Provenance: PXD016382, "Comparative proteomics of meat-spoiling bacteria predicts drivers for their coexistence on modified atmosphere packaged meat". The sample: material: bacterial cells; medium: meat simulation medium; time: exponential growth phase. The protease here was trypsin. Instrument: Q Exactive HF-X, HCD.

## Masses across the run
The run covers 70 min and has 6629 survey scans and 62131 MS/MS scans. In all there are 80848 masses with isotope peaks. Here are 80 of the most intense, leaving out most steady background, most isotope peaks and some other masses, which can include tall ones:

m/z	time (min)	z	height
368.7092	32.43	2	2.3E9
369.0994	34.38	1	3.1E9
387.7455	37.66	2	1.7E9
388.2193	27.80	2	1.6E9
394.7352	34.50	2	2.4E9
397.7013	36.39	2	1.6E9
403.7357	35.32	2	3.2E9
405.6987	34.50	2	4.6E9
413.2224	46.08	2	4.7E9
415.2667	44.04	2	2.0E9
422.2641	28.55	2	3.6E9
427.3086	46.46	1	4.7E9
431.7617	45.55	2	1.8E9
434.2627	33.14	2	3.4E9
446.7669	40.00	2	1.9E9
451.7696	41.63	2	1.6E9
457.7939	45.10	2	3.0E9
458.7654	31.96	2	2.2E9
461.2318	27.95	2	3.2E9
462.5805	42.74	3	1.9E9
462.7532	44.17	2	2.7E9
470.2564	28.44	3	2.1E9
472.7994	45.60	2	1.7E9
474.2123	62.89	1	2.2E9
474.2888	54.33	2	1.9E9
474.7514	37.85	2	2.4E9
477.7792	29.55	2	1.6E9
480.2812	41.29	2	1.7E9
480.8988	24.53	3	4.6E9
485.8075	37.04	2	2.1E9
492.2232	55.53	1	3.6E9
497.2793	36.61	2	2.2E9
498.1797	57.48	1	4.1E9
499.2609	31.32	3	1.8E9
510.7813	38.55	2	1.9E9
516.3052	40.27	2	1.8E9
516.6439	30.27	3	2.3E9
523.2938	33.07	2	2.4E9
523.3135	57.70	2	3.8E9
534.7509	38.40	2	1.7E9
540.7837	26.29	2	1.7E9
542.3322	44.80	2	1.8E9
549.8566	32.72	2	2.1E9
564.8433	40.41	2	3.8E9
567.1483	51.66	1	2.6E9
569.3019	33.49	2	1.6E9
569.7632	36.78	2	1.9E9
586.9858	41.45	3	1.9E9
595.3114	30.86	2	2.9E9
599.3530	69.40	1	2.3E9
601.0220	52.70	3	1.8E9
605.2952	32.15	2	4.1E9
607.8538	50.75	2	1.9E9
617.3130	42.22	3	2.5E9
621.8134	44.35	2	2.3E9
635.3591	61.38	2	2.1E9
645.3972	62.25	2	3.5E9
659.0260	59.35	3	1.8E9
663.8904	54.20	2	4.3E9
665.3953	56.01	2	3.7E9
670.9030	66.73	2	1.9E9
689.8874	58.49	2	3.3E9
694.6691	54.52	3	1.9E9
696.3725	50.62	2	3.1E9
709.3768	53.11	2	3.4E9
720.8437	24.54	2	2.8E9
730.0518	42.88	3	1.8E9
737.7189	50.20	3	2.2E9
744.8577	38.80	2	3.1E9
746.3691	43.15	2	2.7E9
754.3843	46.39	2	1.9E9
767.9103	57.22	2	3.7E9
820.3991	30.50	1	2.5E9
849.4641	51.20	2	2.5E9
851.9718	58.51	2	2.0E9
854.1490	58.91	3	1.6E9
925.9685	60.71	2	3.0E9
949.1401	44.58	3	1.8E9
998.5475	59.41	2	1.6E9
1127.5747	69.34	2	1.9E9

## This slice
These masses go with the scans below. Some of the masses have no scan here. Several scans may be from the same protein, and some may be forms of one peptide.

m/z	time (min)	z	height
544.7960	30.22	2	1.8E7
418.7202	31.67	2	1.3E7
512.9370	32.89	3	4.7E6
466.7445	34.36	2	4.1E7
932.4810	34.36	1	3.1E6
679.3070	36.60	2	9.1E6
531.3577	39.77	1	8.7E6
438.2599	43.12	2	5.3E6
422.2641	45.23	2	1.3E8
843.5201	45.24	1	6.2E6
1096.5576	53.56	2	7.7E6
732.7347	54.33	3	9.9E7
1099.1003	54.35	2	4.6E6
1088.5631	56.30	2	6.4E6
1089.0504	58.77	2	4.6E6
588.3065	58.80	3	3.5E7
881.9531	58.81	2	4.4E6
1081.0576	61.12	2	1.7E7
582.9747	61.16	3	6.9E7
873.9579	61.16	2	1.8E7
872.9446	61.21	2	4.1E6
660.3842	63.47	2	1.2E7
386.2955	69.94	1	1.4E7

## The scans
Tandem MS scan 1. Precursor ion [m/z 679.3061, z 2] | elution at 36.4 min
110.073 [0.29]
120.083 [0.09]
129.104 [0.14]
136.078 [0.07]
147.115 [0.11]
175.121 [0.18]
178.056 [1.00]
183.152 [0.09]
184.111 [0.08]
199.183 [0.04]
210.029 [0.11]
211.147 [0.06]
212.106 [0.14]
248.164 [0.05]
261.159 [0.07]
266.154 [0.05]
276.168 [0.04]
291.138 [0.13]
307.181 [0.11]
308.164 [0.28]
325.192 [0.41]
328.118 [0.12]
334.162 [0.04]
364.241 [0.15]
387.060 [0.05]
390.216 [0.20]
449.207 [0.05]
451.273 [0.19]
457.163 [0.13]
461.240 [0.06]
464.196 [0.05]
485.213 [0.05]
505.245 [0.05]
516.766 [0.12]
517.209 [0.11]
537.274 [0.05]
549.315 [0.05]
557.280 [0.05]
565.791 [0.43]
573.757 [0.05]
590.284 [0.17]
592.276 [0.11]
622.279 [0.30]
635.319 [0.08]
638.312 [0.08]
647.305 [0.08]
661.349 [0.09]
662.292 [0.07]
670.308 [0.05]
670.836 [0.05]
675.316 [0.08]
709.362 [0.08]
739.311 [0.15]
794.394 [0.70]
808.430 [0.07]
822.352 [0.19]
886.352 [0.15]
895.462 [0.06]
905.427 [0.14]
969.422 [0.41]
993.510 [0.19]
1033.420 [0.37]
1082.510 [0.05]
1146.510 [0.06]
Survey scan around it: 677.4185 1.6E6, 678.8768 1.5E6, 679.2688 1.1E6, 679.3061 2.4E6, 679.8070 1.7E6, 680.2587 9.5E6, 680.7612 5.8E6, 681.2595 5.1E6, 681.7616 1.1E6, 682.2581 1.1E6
Possible peptides: {"NPIFM(+15.99)M(+15.99)SDSGAR": "99%"}
Protein: DNA-directed RNA polymerase subunit beta' (rpoC, A0AAW9JXY1)
Peak annotations: 120.083 immonium F, 175.121 y1, 184.111 a2, 212.106 b2, 307.181 b3-H2O, 308.164 b3-NH3, 325.192 b3, 390.216 y4, 485.213 y9-CH4SO++, 505.245 y5, 517.209 y9++, 573.757 y10++, 590.284 y11-CH4SO++, 592.276 y6, 622.279 y11++, 647.305 parent-CH4SO++, 670.308 parent-H2O++, 675.316 y7-CH4SO, 739.311 y7, 822.352 y8-CH4SO, 886.352 y8, 969.422 y9-CH4SO, 1033.420 y9, 1082.510 y10-CH4SO, 1146.510 y10

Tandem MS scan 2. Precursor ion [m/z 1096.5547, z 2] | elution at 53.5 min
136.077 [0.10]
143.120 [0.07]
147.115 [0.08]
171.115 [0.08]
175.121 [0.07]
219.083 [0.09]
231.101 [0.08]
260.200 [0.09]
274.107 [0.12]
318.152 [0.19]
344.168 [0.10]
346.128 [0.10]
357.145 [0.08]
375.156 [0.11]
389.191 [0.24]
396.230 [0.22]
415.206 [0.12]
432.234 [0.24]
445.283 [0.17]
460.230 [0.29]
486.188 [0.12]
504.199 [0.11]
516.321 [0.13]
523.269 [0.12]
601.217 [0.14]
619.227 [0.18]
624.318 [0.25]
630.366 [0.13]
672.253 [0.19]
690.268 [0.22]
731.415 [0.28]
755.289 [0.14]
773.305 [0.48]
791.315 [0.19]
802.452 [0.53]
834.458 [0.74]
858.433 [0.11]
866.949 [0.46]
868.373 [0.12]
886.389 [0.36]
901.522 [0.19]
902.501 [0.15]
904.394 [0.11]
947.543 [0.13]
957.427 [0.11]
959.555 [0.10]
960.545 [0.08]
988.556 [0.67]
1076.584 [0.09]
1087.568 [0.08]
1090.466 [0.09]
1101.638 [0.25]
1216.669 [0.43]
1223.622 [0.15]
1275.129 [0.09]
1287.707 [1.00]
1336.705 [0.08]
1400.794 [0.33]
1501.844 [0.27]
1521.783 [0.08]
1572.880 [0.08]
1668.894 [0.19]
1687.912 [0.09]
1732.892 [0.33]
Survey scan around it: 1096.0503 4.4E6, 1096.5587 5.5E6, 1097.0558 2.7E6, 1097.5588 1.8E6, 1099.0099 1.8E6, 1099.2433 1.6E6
Possible peptides: {"SGETEDATIADISVATNAGQIK at M+1": "90%"}
Protein: Enolase (eno, A0AAW9JYH5)
Peak annotations: 147.115 y1, 231.101 internal ET, 260.200 y2, 274.107 b3, 346.128 internal TED, 357.145 b4-H2O, 375.156 b4, 445.283 y4, 486.188 b5-H2O, 504.199 b5, 516.321 y5, 601.217 b6-H2O, 619.227 b6, 630.366 y6, 672.253 b7-H2O, 690.268 b7, 731.415 y7, 773.305 b8-H2O, 791.315 b8, 802.452 y8, 886.389 b9-H2O, 901.522 y9, 904.394 b9, 957.427 b10-H2O, 988.556 y10, 1090.466 b11, 1101.638 y11, 1216.669 y12, 1287.707 y13, 1400.794 y14, 1501.844 y15, 1572.880 y16, 1687.912 y17
Looks chimeric with: GLM(+15.99)AAPNGQIM(+15.99)ELPITSNFR (2+), giving 171.115 b2, 175.121 y1, 318.152 b3, 389.191 b4, 460.230 b5, 523.269 y4, 624.318 y5, 834.458 y7, 947.543 y8, 1076.584 y9, 1223.622 y10, 1336.705 y11, 1521.783 y13, 1732.892 y15

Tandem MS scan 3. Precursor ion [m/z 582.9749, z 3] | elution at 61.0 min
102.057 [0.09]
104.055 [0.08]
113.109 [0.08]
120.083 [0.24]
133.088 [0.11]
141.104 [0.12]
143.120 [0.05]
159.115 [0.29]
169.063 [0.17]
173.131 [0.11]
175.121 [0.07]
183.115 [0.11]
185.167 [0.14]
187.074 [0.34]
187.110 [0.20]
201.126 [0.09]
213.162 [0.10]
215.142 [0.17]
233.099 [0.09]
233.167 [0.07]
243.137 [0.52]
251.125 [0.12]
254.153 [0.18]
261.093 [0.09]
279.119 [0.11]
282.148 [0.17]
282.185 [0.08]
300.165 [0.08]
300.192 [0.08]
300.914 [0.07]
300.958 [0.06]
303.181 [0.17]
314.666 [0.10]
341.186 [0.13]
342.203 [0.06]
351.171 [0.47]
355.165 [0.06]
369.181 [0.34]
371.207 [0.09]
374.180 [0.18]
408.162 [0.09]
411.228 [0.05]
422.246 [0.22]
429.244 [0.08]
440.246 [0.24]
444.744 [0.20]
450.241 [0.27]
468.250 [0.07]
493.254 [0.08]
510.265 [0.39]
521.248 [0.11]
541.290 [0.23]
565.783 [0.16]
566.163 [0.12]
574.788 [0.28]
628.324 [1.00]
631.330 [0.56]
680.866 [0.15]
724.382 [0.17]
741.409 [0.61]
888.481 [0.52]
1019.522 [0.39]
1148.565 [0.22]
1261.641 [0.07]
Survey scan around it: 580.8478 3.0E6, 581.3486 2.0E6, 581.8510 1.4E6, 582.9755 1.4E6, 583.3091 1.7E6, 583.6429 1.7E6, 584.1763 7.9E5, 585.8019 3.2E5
Possible peptides: {"EGLSVLEMFISTHGAR": "99%"}
Protein: DNA-directed RNA polymerase subunit beta' (rpoC, A0AAW9JXY1)
Peak annotations: 102.057 a1, 104.055 immonium M, 120.083 immonium F, 159.115 internal SV-CO, 169.063 b2-H2O, 173.131 internal LS-CO, 175.121 y1, 183.115 internal LS-H2O, 185.167 internal VL-CO, 187.074 b2, 187.110 internal SV, 201.126 internal LS, 213.162 internal VL, 215.142 internal LE-CO, 233.099 internal EM-CO, 243.137 internal LE, 251.125 internal MF-CO, 261.093 internal EM, 279.119 internal MF, 282.148 b3-H2O, 303.181 y3, 314.666 y6++, 369.181 b4-H2O, 371.207 y7++, 374.180 internal LEM, 408.162 internal EMF, 440.246 y4, 444.744 y8++, 468.250 b5-H2O, 510.265 y9++, 521.248 internal LEMF, 541.290 y5, 565.783 y10-H2O++, 574.788 y10++, 628.324 y6, 631.330 y11++, 680.866 y12++, 724.382 y13++, 741.409 y7, 888.481 y8, 1019.522 y9, 1148.565 y10

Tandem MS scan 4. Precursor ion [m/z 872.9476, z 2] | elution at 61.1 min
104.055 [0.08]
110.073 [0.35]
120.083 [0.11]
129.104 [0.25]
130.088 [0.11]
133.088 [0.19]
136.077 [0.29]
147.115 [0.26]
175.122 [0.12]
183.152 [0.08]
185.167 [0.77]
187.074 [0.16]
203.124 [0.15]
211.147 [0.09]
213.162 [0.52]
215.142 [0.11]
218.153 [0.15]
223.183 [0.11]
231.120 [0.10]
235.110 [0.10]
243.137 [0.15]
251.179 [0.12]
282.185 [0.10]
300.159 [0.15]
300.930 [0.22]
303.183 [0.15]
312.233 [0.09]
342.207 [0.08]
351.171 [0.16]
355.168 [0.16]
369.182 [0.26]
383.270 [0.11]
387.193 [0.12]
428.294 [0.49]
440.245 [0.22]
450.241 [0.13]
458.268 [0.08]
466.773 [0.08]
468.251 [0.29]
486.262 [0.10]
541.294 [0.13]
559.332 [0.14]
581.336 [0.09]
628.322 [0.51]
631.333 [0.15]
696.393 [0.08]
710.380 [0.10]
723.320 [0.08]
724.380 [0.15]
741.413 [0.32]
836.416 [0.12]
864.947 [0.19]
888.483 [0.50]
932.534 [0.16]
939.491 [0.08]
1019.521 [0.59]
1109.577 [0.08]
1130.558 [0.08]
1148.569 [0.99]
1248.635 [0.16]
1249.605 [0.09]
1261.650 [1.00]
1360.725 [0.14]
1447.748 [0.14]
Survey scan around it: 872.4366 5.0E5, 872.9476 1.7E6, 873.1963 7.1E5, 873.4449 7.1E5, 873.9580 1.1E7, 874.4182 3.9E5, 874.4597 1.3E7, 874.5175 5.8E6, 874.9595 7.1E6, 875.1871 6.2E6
Possible peptides: not identified

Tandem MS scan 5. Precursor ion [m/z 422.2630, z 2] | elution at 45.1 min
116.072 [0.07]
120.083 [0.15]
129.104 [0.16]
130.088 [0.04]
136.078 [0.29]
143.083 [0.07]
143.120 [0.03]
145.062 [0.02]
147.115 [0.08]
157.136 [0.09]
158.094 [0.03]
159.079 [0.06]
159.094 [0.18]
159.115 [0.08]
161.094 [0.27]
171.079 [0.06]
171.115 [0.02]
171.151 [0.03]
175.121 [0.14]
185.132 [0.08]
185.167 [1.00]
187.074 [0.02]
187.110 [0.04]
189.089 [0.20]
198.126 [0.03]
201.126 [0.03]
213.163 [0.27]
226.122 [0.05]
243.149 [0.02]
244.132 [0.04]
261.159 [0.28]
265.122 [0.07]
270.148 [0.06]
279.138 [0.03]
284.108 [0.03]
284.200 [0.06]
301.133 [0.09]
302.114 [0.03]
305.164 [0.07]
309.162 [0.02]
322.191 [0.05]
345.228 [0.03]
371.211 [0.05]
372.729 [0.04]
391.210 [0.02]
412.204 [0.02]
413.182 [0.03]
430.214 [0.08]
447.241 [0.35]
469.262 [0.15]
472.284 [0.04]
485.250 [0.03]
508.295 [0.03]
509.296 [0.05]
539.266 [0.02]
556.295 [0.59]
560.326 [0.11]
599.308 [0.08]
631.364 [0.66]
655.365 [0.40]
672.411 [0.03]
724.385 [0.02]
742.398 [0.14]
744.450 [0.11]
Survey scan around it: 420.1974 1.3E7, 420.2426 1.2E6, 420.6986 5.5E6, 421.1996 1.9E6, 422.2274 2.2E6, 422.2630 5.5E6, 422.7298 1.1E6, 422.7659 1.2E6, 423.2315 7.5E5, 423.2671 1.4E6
Possible peptides: {"VIAIWNK": "99%"}
Protein: DNA-directed RNA polymerase subunit beta' (rpoC, A0AAW9JXY1)
Peak annotations: 129.104 y1-H2O, 130.088 y1-NH3, 147.115 y1, 157.136 internal IA-CO, 159.094 immonium W, 185.132 internal IA, 185.167 a2, 213.163 b2, 243.149 y2-H2O, 244.132 y2-NH3, 261.159 y2, 284.200 b3, 301.133 internal WN, 371.211 internal AIW, 372.729 y6++, 430.214 y3-NH3, 447.241 y3, 560.326 y4, 631.364 y5, 744.450 y6
Looks chimeric with: TSVSFFR (2+), giving 175.121 y1, 189.089 b2, 322.191 y2, 469.262 y3, 556.295 y4, 655.365 y5, 742.398 y6

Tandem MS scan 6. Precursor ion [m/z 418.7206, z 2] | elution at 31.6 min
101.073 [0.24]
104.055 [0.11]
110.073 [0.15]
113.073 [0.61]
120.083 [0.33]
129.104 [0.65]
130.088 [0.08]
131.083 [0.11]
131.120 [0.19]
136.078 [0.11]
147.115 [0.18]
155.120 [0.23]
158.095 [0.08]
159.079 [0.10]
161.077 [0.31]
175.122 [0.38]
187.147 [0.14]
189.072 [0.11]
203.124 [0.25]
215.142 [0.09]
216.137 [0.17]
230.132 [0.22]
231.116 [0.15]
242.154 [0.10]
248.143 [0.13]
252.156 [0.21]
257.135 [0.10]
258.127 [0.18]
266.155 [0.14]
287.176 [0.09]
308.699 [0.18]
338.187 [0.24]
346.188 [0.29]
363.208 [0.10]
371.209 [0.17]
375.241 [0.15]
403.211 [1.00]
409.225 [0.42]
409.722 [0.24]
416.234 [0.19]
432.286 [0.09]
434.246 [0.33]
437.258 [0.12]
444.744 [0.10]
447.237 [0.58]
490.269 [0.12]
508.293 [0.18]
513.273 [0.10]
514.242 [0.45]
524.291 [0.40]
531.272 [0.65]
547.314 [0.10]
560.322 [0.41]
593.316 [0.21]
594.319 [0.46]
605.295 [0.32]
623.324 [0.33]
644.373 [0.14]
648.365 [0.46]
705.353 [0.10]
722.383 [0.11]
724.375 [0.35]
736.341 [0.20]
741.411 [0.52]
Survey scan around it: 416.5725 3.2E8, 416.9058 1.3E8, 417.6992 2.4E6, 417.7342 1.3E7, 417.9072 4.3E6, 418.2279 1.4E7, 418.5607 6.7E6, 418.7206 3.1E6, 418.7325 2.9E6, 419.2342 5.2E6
Possible peptides: {"GMTDTALK": "90%"}
Protein: DNA-directed RNA polymerase subunit beta' (rpoC, A0AAW9JXY1)
Peak annotations: 104.055 immonium M, 129.104 y1-H2O, 130.088 y1-NH3, 147.115 y1, 161.077 a2, 189.072 b2, 432.286 y4, 547.314 y5, 648.365 y6

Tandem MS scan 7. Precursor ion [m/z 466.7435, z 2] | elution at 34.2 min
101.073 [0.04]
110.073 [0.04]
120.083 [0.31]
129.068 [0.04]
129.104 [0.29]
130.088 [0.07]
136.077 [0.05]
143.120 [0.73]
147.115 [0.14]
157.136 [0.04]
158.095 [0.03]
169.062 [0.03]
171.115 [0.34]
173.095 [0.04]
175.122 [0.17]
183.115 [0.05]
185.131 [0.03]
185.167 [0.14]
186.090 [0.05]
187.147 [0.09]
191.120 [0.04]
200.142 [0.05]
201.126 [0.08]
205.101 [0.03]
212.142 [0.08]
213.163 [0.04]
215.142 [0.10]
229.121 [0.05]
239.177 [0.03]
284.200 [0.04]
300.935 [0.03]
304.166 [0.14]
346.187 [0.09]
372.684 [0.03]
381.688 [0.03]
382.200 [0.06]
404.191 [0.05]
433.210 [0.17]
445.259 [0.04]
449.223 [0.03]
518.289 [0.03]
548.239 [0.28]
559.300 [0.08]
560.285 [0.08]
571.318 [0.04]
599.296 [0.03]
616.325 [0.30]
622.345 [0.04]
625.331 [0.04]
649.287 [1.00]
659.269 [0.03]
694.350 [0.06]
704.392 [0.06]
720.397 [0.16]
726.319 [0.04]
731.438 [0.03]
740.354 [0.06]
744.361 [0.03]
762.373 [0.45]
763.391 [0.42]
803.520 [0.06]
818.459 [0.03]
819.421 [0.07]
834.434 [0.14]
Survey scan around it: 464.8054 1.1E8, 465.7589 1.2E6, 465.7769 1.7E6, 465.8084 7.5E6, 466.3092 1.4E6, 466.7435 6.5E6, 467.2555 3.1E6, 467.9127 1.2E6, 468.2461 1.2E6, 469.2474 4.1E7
Possible peptides: {"GLITDEER": "99%"}
Protein: DNA-directed RNA polymerase subunit beta' (rpoC, A0AAW9JXY1)
Peak annotations: 143.120 a2, 158.095 y1-NH3, 171.115 b2, 175.122 y1, 187.147 internal IT-CO, 215.142 internal IT, 284.200 b3, 304.166 y2, 372.684 y6-H2O++, 381.688 y6++, 433.210 y3, 548.239 y4, 649.287 y5, 740.354 b7-H2O, 744.361 y6-H2O, 762.373 y6

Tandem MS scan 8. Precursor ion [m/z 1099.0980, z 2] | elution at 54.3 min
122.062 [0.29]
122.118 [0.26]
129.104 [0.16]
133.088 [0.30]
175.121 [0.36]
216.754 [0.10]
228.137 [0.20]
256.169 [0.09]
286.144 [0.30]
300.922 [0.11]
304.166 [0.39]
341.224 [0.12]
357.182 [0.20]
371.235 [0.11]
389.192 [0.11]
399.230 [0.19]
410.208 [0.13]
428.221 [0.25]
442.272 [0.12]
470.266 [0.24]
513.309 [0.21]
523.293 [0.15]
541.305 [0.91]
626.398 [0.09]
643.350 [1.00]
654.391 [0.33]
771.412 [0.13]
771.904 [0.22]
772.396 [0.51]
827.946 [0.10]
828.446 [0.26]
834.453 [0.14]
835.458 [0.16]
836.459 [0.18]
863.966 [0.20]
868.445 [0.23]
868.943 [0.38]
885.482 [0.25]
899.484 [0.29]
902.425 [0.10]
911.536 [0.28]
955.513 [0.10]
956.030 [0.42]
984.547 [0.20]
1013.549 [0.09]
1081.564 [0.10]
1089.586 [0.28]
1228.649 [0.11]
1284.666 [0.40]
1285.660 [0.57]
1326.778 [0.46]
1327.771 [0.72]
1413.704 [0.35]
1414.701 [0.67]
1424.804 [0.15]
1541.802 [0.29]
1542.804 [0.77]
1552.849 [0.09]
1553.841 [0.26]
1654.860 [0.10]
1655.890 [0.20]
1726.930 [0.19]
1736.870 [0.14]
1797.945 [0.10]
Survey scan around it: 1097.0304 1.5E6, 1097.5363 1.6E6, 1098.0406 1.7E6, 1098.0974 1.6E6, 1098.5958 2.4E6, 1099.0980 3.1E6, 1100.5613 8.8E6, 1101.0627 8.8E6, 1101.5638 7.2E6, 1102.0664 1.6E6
Possible peptides: {"GLDIAAIKEGN(+0.98)EVIEPLEER at M+1": "90%"}
Protein: DNA-directed RNA polymerase subunit beta' (rpoC, A0AAW9JXY1)
Peak annotations: 175.121 y1, 256.169 internal IAA, 286.144 b3, 304.166 y2, 371.235 a4, 399.230 b4, 442.272 a5, 470.266 b5, 513.309 a6, 523.293 b6-H2O, 541.305 b6, 626.398 a7, 643.350 y5, 654.391 b7, 771.904 y13++, 772.396 y6, 828.446 y14++, 863.966 y15++, 868.445 y7-NH3, 885.482 y7, 899.484 y16++, 911.536 b9, 956.030 y17++, 984.547 y8, 1089.586 parent-H2O++, 1285.660 y11, 1414.701 y12, 1542.804 y13, 1553.841 b15, 1655.890 y14, 1726.930 y15, 1797.945 y16

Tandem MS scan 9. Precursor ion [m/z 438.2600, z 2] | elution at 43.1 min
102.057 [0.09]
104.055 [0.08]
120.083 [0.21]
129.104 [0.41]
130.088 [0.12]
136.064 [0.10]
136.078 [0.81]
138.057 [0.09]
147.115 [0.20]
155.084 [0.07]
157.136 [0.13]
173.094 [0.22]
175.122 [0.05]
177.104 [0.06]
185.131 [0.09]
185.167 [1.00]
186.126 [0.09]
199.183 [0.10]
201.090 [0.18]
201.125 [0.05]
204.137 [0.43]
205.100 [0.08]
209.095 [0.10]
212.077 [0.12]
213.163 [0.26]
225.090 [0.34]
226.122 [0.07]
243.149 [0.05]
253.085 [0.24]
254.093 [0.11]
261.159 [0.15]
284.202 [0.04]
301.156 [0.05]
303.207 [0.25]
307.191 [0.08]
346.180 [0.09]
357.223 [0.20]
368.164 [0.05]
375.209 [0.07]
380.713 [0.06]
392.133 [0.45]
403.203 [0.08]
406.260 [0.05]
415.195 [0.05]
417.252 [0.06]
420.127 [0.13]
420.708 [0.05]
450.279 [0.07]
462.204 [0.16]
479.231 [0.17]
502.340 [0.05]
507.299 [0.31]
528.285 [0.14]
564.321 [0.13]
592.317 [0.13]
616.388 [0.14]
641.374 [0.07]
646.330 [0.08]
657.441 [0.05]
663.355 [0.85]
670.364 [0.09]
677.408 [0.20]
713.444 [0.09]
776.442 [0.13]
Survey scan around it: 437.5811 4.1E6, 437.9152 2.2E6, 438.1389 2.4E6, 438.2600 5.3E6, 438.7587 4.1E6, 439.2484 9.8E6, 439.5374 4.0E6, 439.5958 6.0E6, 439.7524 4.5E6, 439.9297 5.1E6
Against scan 5, this peptide measures about 31.99 Da heavier. The peaks in common include scan 5's b2, b3, y1 and y2. Moved by the same mass: that scan's y3 to 479.231, y4 to 592.317, y5 to 663.355, y6 to 776.442.
Possible peptides: {"VIAIW(+31.99)NK": "90%"}
Protein: DNA-directed RNA polymerase subunit beta' (rpoC, A0AAW9JXY1)
Peak annotations: 129.104 y1-H2O, 130.088 y1-NH3, 147.115 y1, 185.167 a2, 213.163 b2, 243.149 y2-H2O, 261.159 y2, 284.202 b3, 403.203 internal AIW(+31.99), 462.204 y3-NH3, 479.231 y3, 592.317 y4, 646.330 y5-NH3, 663.355 y5, 776.442 y6

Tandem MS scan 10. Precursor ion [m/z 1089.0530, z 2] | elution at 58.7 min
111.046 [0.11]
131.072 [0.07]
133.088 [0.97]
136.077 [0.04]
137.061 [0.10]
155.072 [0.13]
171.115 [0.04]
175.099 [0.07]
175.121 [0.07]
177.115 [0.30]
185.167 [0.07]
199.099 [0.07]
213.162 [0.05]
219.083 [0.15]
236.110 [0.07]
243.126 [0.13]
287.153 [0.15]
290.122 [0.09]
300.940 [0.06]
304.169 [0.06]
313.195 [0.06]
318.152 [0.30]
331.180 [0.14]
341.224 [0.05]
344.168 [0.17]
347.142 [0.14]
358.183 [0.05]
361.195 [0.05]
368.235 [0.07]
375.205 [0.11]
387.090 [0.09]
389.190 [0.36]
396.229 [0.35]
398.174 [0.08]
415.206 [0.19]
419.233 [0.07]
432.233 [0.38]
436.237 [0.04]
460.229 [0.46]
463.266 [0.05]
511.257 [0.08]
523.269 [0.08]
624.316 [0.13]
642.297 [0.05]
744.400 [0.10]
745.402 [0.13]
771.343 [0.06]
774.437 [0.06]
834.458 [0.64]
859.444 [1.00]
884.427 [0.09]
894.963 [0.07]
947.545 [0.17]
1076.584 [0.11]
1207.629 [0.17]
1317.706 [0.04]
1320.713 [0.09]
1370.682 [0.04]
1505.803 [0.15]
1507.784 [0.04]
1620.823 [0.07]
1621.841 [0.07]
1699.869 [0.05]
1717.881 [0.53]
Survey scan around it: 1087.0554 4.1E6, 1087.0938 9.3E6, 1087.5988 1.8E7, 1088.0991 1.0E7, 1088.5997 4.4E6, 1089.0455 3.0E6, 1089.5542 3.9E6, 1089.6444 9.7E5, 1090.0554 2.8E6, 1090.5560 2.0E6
Possible peptides: {"GLM(+15.99)AAPN(+0.98)GQIMELPITSNFR": "99%"}
Protein: DNA-directed RNA polymerase subunit beta' (rpoC, A0AAW9JXY1)
Peak annotations: 171.115 b2, 175.121 y1, 219.083 internal M(+15.99)A, 290.122 internal M(+15.99)AA, 318.152 b3, 361.195 a4, 389.190 b4, 396.229 b5-CH4SO, 398.174 internal PN(+0.98)GQ, 432.233 a5, 436.237 y3, 460.229 b5, 511.257 internal PN(+0.98)GQI, 523.269 y4, 624.316 y5, 642.297 internal PN(+0.98)GQIM, 744.400 y13-H2O++, 834.458 y7, 859.444 y15++, 894.963 y16++, 947.545 y8, 1076.584 y9, 1207.629 y10, 1320.713 y11, 1505.803 y13, 1620.823 y14, 1699.869 y15-H2O, 1717.881 y15

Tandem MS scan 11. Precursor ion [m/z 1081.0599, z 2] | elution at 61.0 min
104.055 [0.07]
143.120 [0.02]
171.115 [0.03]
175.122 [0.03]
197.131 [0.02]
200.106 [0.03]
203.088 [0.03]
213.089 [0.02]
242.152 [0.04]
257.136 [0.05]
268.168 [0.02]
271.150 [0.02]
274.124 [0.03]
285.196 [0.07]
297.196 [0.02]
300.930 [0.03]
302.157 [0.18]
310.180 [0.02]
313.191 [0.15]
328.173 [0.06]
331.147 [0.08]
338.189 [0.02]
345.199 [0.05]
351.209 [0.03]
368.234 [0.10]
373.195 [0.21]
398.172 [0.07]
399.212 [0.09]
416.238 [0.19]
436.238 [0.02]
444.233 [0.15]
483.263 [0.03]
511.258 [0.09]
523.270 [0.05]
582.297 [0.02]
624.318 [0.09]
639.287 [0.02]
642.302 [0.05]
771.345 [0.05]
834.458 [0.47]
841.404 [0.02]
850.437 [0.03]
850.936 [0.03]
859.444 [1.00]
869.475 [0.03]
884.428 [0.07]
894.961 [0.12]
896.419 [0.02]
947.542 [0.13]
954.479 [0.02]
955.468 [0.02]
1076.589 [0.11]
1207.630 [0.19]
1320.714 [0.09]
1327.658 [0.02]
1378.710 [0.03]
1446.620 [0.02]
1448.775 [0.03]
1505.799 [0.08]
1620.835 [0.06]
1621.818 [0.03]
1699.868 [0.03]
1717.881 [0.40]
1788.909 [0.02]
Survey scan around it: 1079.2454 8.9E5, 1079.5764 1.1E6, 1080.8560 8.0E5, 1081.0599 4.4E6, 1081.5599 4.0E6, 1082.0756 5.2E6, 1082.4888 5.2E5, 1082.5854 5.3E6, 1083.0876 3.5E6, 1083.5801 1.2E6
Compared with scan 10, the neutral mass is about 15.99 Da lighter. Shared peaks include scan 10's y9, y10, y11, y13, y14, y15, y15++ and y16++. Moved by the same mass: that scan's b3 to 302.157, b4 to 373.195, b5 to 444.233.
Possible peptides: {"GLMAAPN(+0.98)GQIMELPITSNFR": "99%"}
Protein: DNA-directed RNA polymerase subunit beta' (rpoC, A0AAW9JXY1)
Peak annotations: 104.055 immonium M, 143.120 a2, 171.115 b2, 175.122 y1, 203.088 internal MA, 213.089 internal PN(+0.98), 242.152 internal QI, 274.124 internal MAA, 302.157 b3, 345.199 a4, 373.195 b4, 398.172 internal PN(+0.98)GQ, 416.238 a5, 436.238 y3, 444.233 b5, 511.258 internal PN(+0.98)GQI, 523.270 y4, 624.318 y5, 639.287 b7-NH3, 642.302 internal PN(+0.98)GQIM, 834.458 y7, 841.404 b9, 850.437 y15-H2O++, 850.936 y15-NH3++, 859.444 y15++, 894.961 y16++, 947.542 y8, 954.479 b10, 1076.589 y9, 1207.630 y10, 1320.714 y11, 1327.658 b13, 1448.775 y12, 1505.799 y13, 1620.835 y14, 1621.818 b16-NH3, 1699.868 y15-H2O, 1717.881 y15, 1788.909 y16

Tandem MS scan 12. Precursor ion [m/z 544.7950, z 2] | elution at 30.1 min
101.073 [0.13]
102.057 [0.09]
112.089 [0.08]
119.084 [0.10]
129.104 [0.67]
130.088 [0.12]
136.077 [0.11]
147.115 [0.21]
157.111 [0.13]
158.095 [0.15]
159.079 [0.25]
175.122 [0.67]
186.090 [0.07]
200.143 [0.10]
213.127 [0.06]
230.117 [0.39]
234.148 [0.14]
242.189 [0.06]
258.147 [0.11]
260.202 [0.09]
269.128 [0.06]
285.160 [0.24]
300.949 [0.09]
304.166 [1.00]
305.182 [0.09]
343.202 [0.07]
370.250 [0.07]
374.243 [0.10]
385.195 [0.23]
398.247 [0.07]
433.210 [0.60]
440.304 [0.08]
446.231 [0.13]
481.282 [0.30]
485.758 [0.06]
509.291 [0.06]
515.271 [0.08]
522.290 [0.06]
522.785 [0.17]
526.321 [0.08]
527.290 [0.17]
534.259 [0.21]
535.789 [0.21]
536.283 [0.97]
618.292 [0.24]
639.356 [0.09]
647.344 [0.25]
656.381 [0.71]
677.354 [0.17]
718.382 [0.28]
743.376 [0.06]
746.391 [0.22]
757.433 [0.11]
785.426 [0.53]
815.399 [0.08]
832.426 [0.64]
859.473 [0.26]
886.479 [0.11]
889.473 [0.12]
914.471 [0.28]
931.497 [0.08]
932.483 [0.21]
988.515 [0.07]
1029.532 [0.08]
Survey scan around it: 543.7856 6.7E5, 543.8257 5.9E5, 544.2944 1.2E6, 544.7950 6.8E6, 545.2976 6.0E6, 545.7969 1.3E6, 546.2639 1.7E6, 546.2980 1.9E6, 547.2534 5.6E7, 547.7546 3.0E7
Compared with scan 7, this peptide measures about 156.10 Da heavier. Recurring here: that scan's y1, y2 and y3. Shifted by that mass: scan 7's b3 to 440.304 (b4 here).
Possible peptides: {"RGLITDEER": "99%"}
Protein: DNA-directed RNA polymerase subunit beta' (rpoC, A0AAW9JXY1)
Peak annotations: 102.057 immonium E, 112.089 immonium R-NH3, 157.111 y1-H2O, 158.095 y1-NH3, 175.122 y1, 304.166 y2, 433.210 y3, 440.304 b4, 535.789 parent-H2O++, 536.283 parent-NH3++, 639.356 b6-NH3, 656.381 b6, 757.433 a7, 785.426 b7, 886.479 a8, 914.471 b8, 932.483 y8

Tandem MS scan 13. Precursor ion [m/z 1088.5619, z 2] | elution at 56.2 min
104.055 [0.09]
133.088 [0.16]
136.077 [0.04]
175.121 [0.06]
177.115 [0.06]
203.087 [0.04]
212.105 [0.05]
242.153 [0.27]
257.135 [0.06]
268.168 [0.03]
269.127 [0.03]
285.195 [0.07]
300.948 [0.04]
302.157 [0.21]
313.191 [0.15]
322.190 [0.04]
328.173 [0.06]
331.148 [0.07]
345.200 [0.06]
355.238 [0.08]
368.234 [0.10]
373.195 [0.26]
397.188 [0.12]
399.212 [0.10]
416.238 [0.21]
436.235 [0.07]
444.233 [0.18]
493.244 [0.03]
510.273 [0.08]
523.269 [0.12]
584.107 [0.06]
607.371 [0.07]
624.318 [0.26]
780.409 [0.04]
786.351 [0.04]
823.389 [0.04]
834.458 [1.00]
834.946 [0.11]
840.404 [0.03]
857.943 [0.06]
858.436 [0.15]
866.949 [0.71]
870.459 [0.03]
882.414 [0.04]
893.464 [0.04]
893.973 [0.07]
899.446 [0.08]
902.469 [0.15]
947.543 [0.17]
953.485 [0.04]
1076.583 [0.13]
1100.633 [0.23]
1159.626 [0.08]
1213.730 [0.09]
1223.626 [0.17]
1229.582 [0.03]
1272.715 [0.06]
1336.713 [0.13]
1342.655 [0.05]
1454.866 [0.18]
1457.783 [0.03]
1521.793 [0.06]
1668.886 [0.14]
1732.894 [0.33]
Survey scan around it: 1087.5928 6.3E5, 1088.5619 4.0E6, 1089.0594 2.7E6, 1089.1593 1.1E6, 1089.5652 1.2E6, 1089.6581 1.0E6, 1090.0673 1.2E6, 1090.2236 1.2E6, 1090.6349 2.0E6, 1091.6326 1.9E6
Against scan 10, this peptide measures about 0.98 Da lighter. Shared peaks include scan 10's y1, y3, y4, y5, y7, y8 and y9.
Possible peptides: {"GLMAAPNGQIM(+15.99)ELPITSNFR": "99%"}
Protein: DNA-directed RNA polymerase subunit beta' (rpoC, A0AAW9JXY1)
Peak annotations: 104.055 immonium M, 175.121 y1, 203.087 internal MA, 212.105 internal PN, 242.153 internal QI, 269.127 internal PNG, 302.157 b3, 322.190 y2, 345.200 a4, 373.195 b4, 397.188 internal PNGQ, 416.238 a5, 436.235 y3, 444.233 b5, 510.273 internal PNGQI, 523.269 y4, 624.318 y5, 823.389 b9-NH3, 834.458 y7, 834.946 y15-CH4SO++, 857.943 y15-H2O++, 858.436 y15-NH3++, 866.949 y15++, 893.464 y16-H2O++, 893.973 y16-H2O++ isotope, 902.469 y16++, 947.543 y8, 1076.583 y9, 1159.626 y10-CH4SO, 1223.626 y10, 1229.582 b12, 1272.715 y11-CH4SO, 1336.713 y11, 1342.655 b13, 1521.793 y13, 1668.886 y15-CH4SO, 1732.894 y15

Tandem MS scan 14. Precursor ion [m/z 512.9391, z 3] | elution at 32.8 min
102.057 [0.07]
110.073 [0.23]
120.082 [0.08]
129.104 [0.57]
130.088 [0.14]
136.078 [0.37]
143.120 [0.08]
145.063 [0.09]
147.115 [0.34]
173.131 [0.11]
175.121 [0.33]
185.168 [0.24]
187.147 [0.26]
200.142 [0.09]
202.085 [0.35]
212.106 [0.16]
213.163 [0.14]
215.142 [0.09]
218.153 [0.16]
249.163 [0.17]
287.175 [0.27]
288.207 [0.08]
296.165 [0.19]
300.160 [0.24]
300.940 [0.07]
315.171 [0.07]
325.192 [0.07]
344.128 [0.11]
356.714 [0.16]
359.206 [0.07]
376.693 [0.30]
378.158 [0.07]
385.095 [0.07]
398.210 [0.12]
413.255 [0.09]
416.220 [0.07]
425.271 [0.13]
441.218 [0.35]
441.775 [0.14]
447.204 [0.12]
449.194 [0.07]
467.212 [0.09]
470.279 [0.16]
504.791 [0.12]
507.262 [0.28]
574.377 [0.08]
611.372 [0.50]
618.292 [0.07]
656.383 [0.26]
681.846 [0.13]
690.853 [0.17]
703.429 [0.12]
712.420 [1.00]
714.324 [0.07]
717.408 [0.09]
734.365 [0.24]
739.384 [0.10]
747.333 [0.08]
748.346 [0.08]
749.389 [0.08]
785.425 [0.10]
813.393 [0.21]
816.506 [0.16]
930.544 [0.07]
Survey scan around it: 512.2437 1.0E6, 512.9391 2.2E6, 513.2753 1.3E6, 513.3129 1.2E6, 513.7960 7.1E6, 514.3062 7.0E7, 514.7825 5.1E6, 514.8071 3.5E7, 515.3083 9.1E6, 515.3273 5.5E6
Compared with scan 12, the neutral mass is about 448.22 Da heavier. The peaks in common include scan 12's b6, b7 and y1.
Possible peptides: {"RGLITDEERYER": "90%"}
Protein: DNA-directed RNA polymerase subunit beta' (rpoC, A0AAW9JXY1)
Peak annotations: 102.057 immonium E, 136.078 immonium Y, 175.121 y1, 376.693 y5++, 441.218 y6++, 507.262 parent-NH3+++, 656.383 b6, 681.846 b11++, 690.853 y11++, 734.365 y5-H2O, 785.425 b7
Looks chimeric with: SGGLTVSHLR (2+), giving 145.063 b2, 202.085 b3, 288.207 y2, 315.171 b4, 416.220 b5, 425.271 y3, 611.372 y5, 712.420 y6, 739.384 b8

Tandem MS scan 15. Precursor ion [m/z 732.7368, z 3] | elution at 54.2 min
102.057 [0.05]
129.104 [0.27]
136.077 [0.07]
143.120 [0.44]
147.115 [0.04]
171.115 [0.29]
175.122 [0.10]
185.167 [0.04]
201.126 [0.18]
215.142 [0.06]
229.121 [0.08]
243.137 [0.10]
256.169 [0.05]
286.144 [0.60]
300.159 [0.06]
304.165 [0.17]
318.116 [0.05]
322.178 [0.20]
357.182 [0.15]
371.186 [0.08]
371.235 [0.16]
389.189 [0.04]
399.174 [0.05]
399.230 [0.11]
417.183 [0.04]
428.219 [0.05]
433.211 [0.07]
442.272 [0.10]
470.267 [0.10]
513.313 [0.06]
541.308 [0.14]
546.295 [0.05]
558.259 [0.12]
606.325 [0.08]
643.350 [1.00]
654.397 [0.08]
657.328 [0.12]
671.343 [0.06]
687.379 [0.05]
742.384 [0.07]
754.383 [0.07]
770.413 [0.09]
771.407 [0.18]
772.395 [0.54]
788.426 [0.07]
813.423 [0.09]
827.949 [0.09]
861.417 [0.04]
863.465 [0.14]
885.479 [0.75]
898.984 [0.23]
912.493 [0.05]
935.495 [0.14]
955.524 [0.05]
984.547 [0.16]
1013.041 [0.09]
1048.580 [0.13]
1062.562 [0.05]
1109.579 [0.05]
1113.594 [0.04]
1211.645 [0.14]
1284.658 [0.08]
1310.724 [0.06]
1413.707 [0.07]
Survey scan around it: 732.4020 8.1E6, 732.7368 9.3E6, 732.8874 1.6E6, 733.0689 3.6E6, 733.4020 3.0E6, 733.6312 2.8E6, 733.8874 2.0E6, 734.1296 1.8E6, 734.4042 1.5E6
Possible peptides: {"GLDIAAIKEGNEVIEPLEER at M+1": "99%"}
Protein: DNA-directed RNA polymerase subunit beta' (rpoC, A0AAW9JXY1)
Peak annotations: 102.057 immonium E, 143.120 a2, 171.115 b2, 175.122 y1, 201.126 internal LD-CO, 215.142 internal IE-CO, 229.121 internal LD, 243.137 internal IE, 256.169 internal IAA, 286.144 b3, 300.159 internal DIA, 304.165 y2, 322.178 y5++, 371.235 a4, 399.230 b4, 433.211 y3, 442.272 a5, 470.267 b5, 513.313 a6, 541.308 b6, 546.295 y4, 606.325 b12++, 643.350 y5, 654.397 b7, 754.383 y6-H2O, 771.407 y13++, 772.395 y6, 827.949 y14++, 863.465 y15++, 885.479 y7, 898.984 y16++, 955.524 y17++, 984.547 y8, 1013.041 y18++, 1113.594 y9, 1211.645 b12, 1284.658 y11, 1310.724 b13, 1413.707 y12

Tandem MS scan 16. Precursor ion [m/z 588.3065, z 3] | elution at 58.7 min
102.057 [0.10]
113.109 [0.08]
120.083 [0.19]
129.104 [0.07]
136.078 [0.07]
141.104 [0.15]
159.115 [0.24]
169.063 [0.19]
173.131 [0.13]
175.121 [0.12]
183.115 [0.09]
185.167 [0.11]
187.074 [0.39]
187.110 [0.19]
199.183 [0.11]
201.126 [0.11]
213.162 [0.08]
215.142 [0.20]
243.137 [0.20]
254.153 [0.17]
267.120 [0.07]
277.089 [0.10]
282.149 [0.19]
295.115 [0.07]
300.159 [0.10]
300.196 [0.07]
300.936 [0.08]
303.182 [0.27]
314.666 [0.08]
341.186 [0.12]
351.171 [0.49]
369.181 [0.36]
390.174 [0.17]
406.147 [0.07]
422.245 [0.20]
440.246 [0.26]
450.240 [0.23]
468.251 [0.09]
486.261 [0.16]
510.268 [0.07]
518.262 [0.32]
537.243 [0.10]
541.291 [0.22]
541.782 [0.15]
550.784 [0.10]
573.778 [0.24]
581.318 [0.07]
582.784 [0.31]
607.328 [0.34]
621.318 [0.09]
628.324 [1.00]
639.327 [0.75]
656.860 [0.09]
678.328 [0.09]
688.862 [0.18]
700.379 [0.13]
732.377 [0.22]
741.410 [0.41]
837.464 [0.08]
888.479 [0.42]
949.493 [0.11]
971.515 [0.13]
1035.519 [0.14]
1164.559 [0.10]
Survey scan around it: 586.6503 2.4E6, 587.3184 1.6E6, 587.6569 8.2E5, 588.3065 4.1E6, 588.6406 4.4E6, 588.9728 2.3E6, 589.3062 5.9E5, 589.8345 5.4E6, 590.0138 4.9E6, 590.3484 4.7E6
Compared with scan 3, the neutral mass is about 15.99 Da heavier. Recurring here: scan 3's y1, y3, y4, y5, y6, y6++, y7 and y8. Shifted by that mass, divided by the ion's charge: scan 3's y9 to 1035.519, y9++ to 518.262, y10 to 1164.559, y10++ to 582.784, y11++ to 639.327.
Possible peptides: {"EGLSVLEM(+15.99)FISTHGAR": "99%"}
Protein: DNA-directed RNA polymerase subunit beta' (rpoC, A0AAW9JXY1)
Peak annotations: 102.057 a1, 120.083 immonium F, 159.115 internal SV-CO, 169.063 b2-H2O, 173.131 internal LS-CO, 175.121 y1, 183.115 internal LS-H2O, 185.167 internal VL-CO, 187.074 b2, 187.110 internal SV, 201.126 internal LS, 213.162 internal VL, 215.142 internal LE-CO, 243.137 internal LE, 267.120 internal M(+15.99)F-CO, 277.089 internal EM(+15.99), 282.149 b3-H2O, 295.115 internal M(+15.99)F, 300.159 b3, 300.196 internal LSV, 303.182 y3, 314.666 y6++, 369.181 b4-H2O, 390.174 internal LEM(+15.99), 440.246 y4, 468.251 b5-H2O, 486.261 b5, 518.262 y9++, 537.243 internal LEM(+15.99)F, 541.291 y5, 550.784 y10-CH4SO++, 573.778 y10-H2O++, 582.784 y10++, 607.328 y11-CH4SO++, 628.324 y6, 639.327 y11++, 656.860 y12-CH4SO++, 688.862 y12++, 700.379 y13-CH4SO++, 732.377 y13++, 741.410 y7, 888.479 y8, 971.515 y9-CH4SO, 1035.519 y9, 1164.559 y10

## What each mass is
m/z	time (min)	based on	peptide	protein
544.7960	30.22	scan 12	RGLITDEER	rpoC
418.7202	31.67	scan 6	GMTDTALK	rpoC
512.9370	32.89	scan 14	RGLITDEERYER	rpoC
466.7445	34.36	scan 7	GLITDEER	rpoC
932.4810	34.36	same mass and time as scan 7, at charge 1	GLITDEER	rpoC
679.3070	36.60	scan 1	NPIFM(+15.99)M(+15.99)SDSGAR	rpoC
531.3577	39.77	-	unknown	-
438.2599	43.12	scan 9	VIAIW(+31.99)NK	rpoC
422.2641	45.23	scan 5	VIAIWNK	rpoC
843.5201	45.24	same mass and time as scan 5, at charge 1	VIAIWNK	rpoC
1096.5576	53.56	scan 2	SGETEDATIADISVATNAGQIK at M+1	eno
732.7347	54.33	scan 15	GLDIAAIKEGNEVIEPLEER at M+1	rpoC
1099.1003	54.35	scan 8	GLDIAAIKEGN(+0.98)EVIEPLEER at M+1	rpoC
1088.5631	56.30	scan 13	GLMAAPNGQIM(+15.99)ELPITSNFR	rpoC
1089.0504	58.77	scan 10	GLM(+15.99)AAPN(+0.98)GQIMELPITSNFR	rpoC
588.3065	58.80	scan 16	EGLSVLEM(+15.99)FISTHGAR	rpoC
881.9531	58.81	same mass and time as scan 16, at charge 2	EGLSVLEM(+15.99)FISTHGAR	rpoC
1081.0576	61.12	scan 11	GLMAAPN(+0.98)GQIMELPITSNFR	rpoC
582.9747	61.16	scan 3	EGLSVLEMFISTHGAR	rpoC
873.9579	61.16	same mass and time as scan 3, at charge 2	EGLSVLEMFISTHGAR	rpoC
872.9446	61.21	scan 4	unknown	-
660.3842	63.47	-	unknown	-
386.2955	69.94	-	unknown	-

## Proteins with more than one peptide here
- Scans 1, 3, 5, 6, 7, 8, 9, 10, 11, 12, 13, 14, 15 and 16: 9 peptides of DNA-directed RNA polymerase subunit beta' (rpoC, A0AAW9JXY1). These scans cover residues 696-714, 731-742, 756-791, 793-800 and 830-849 of its 1215 residues.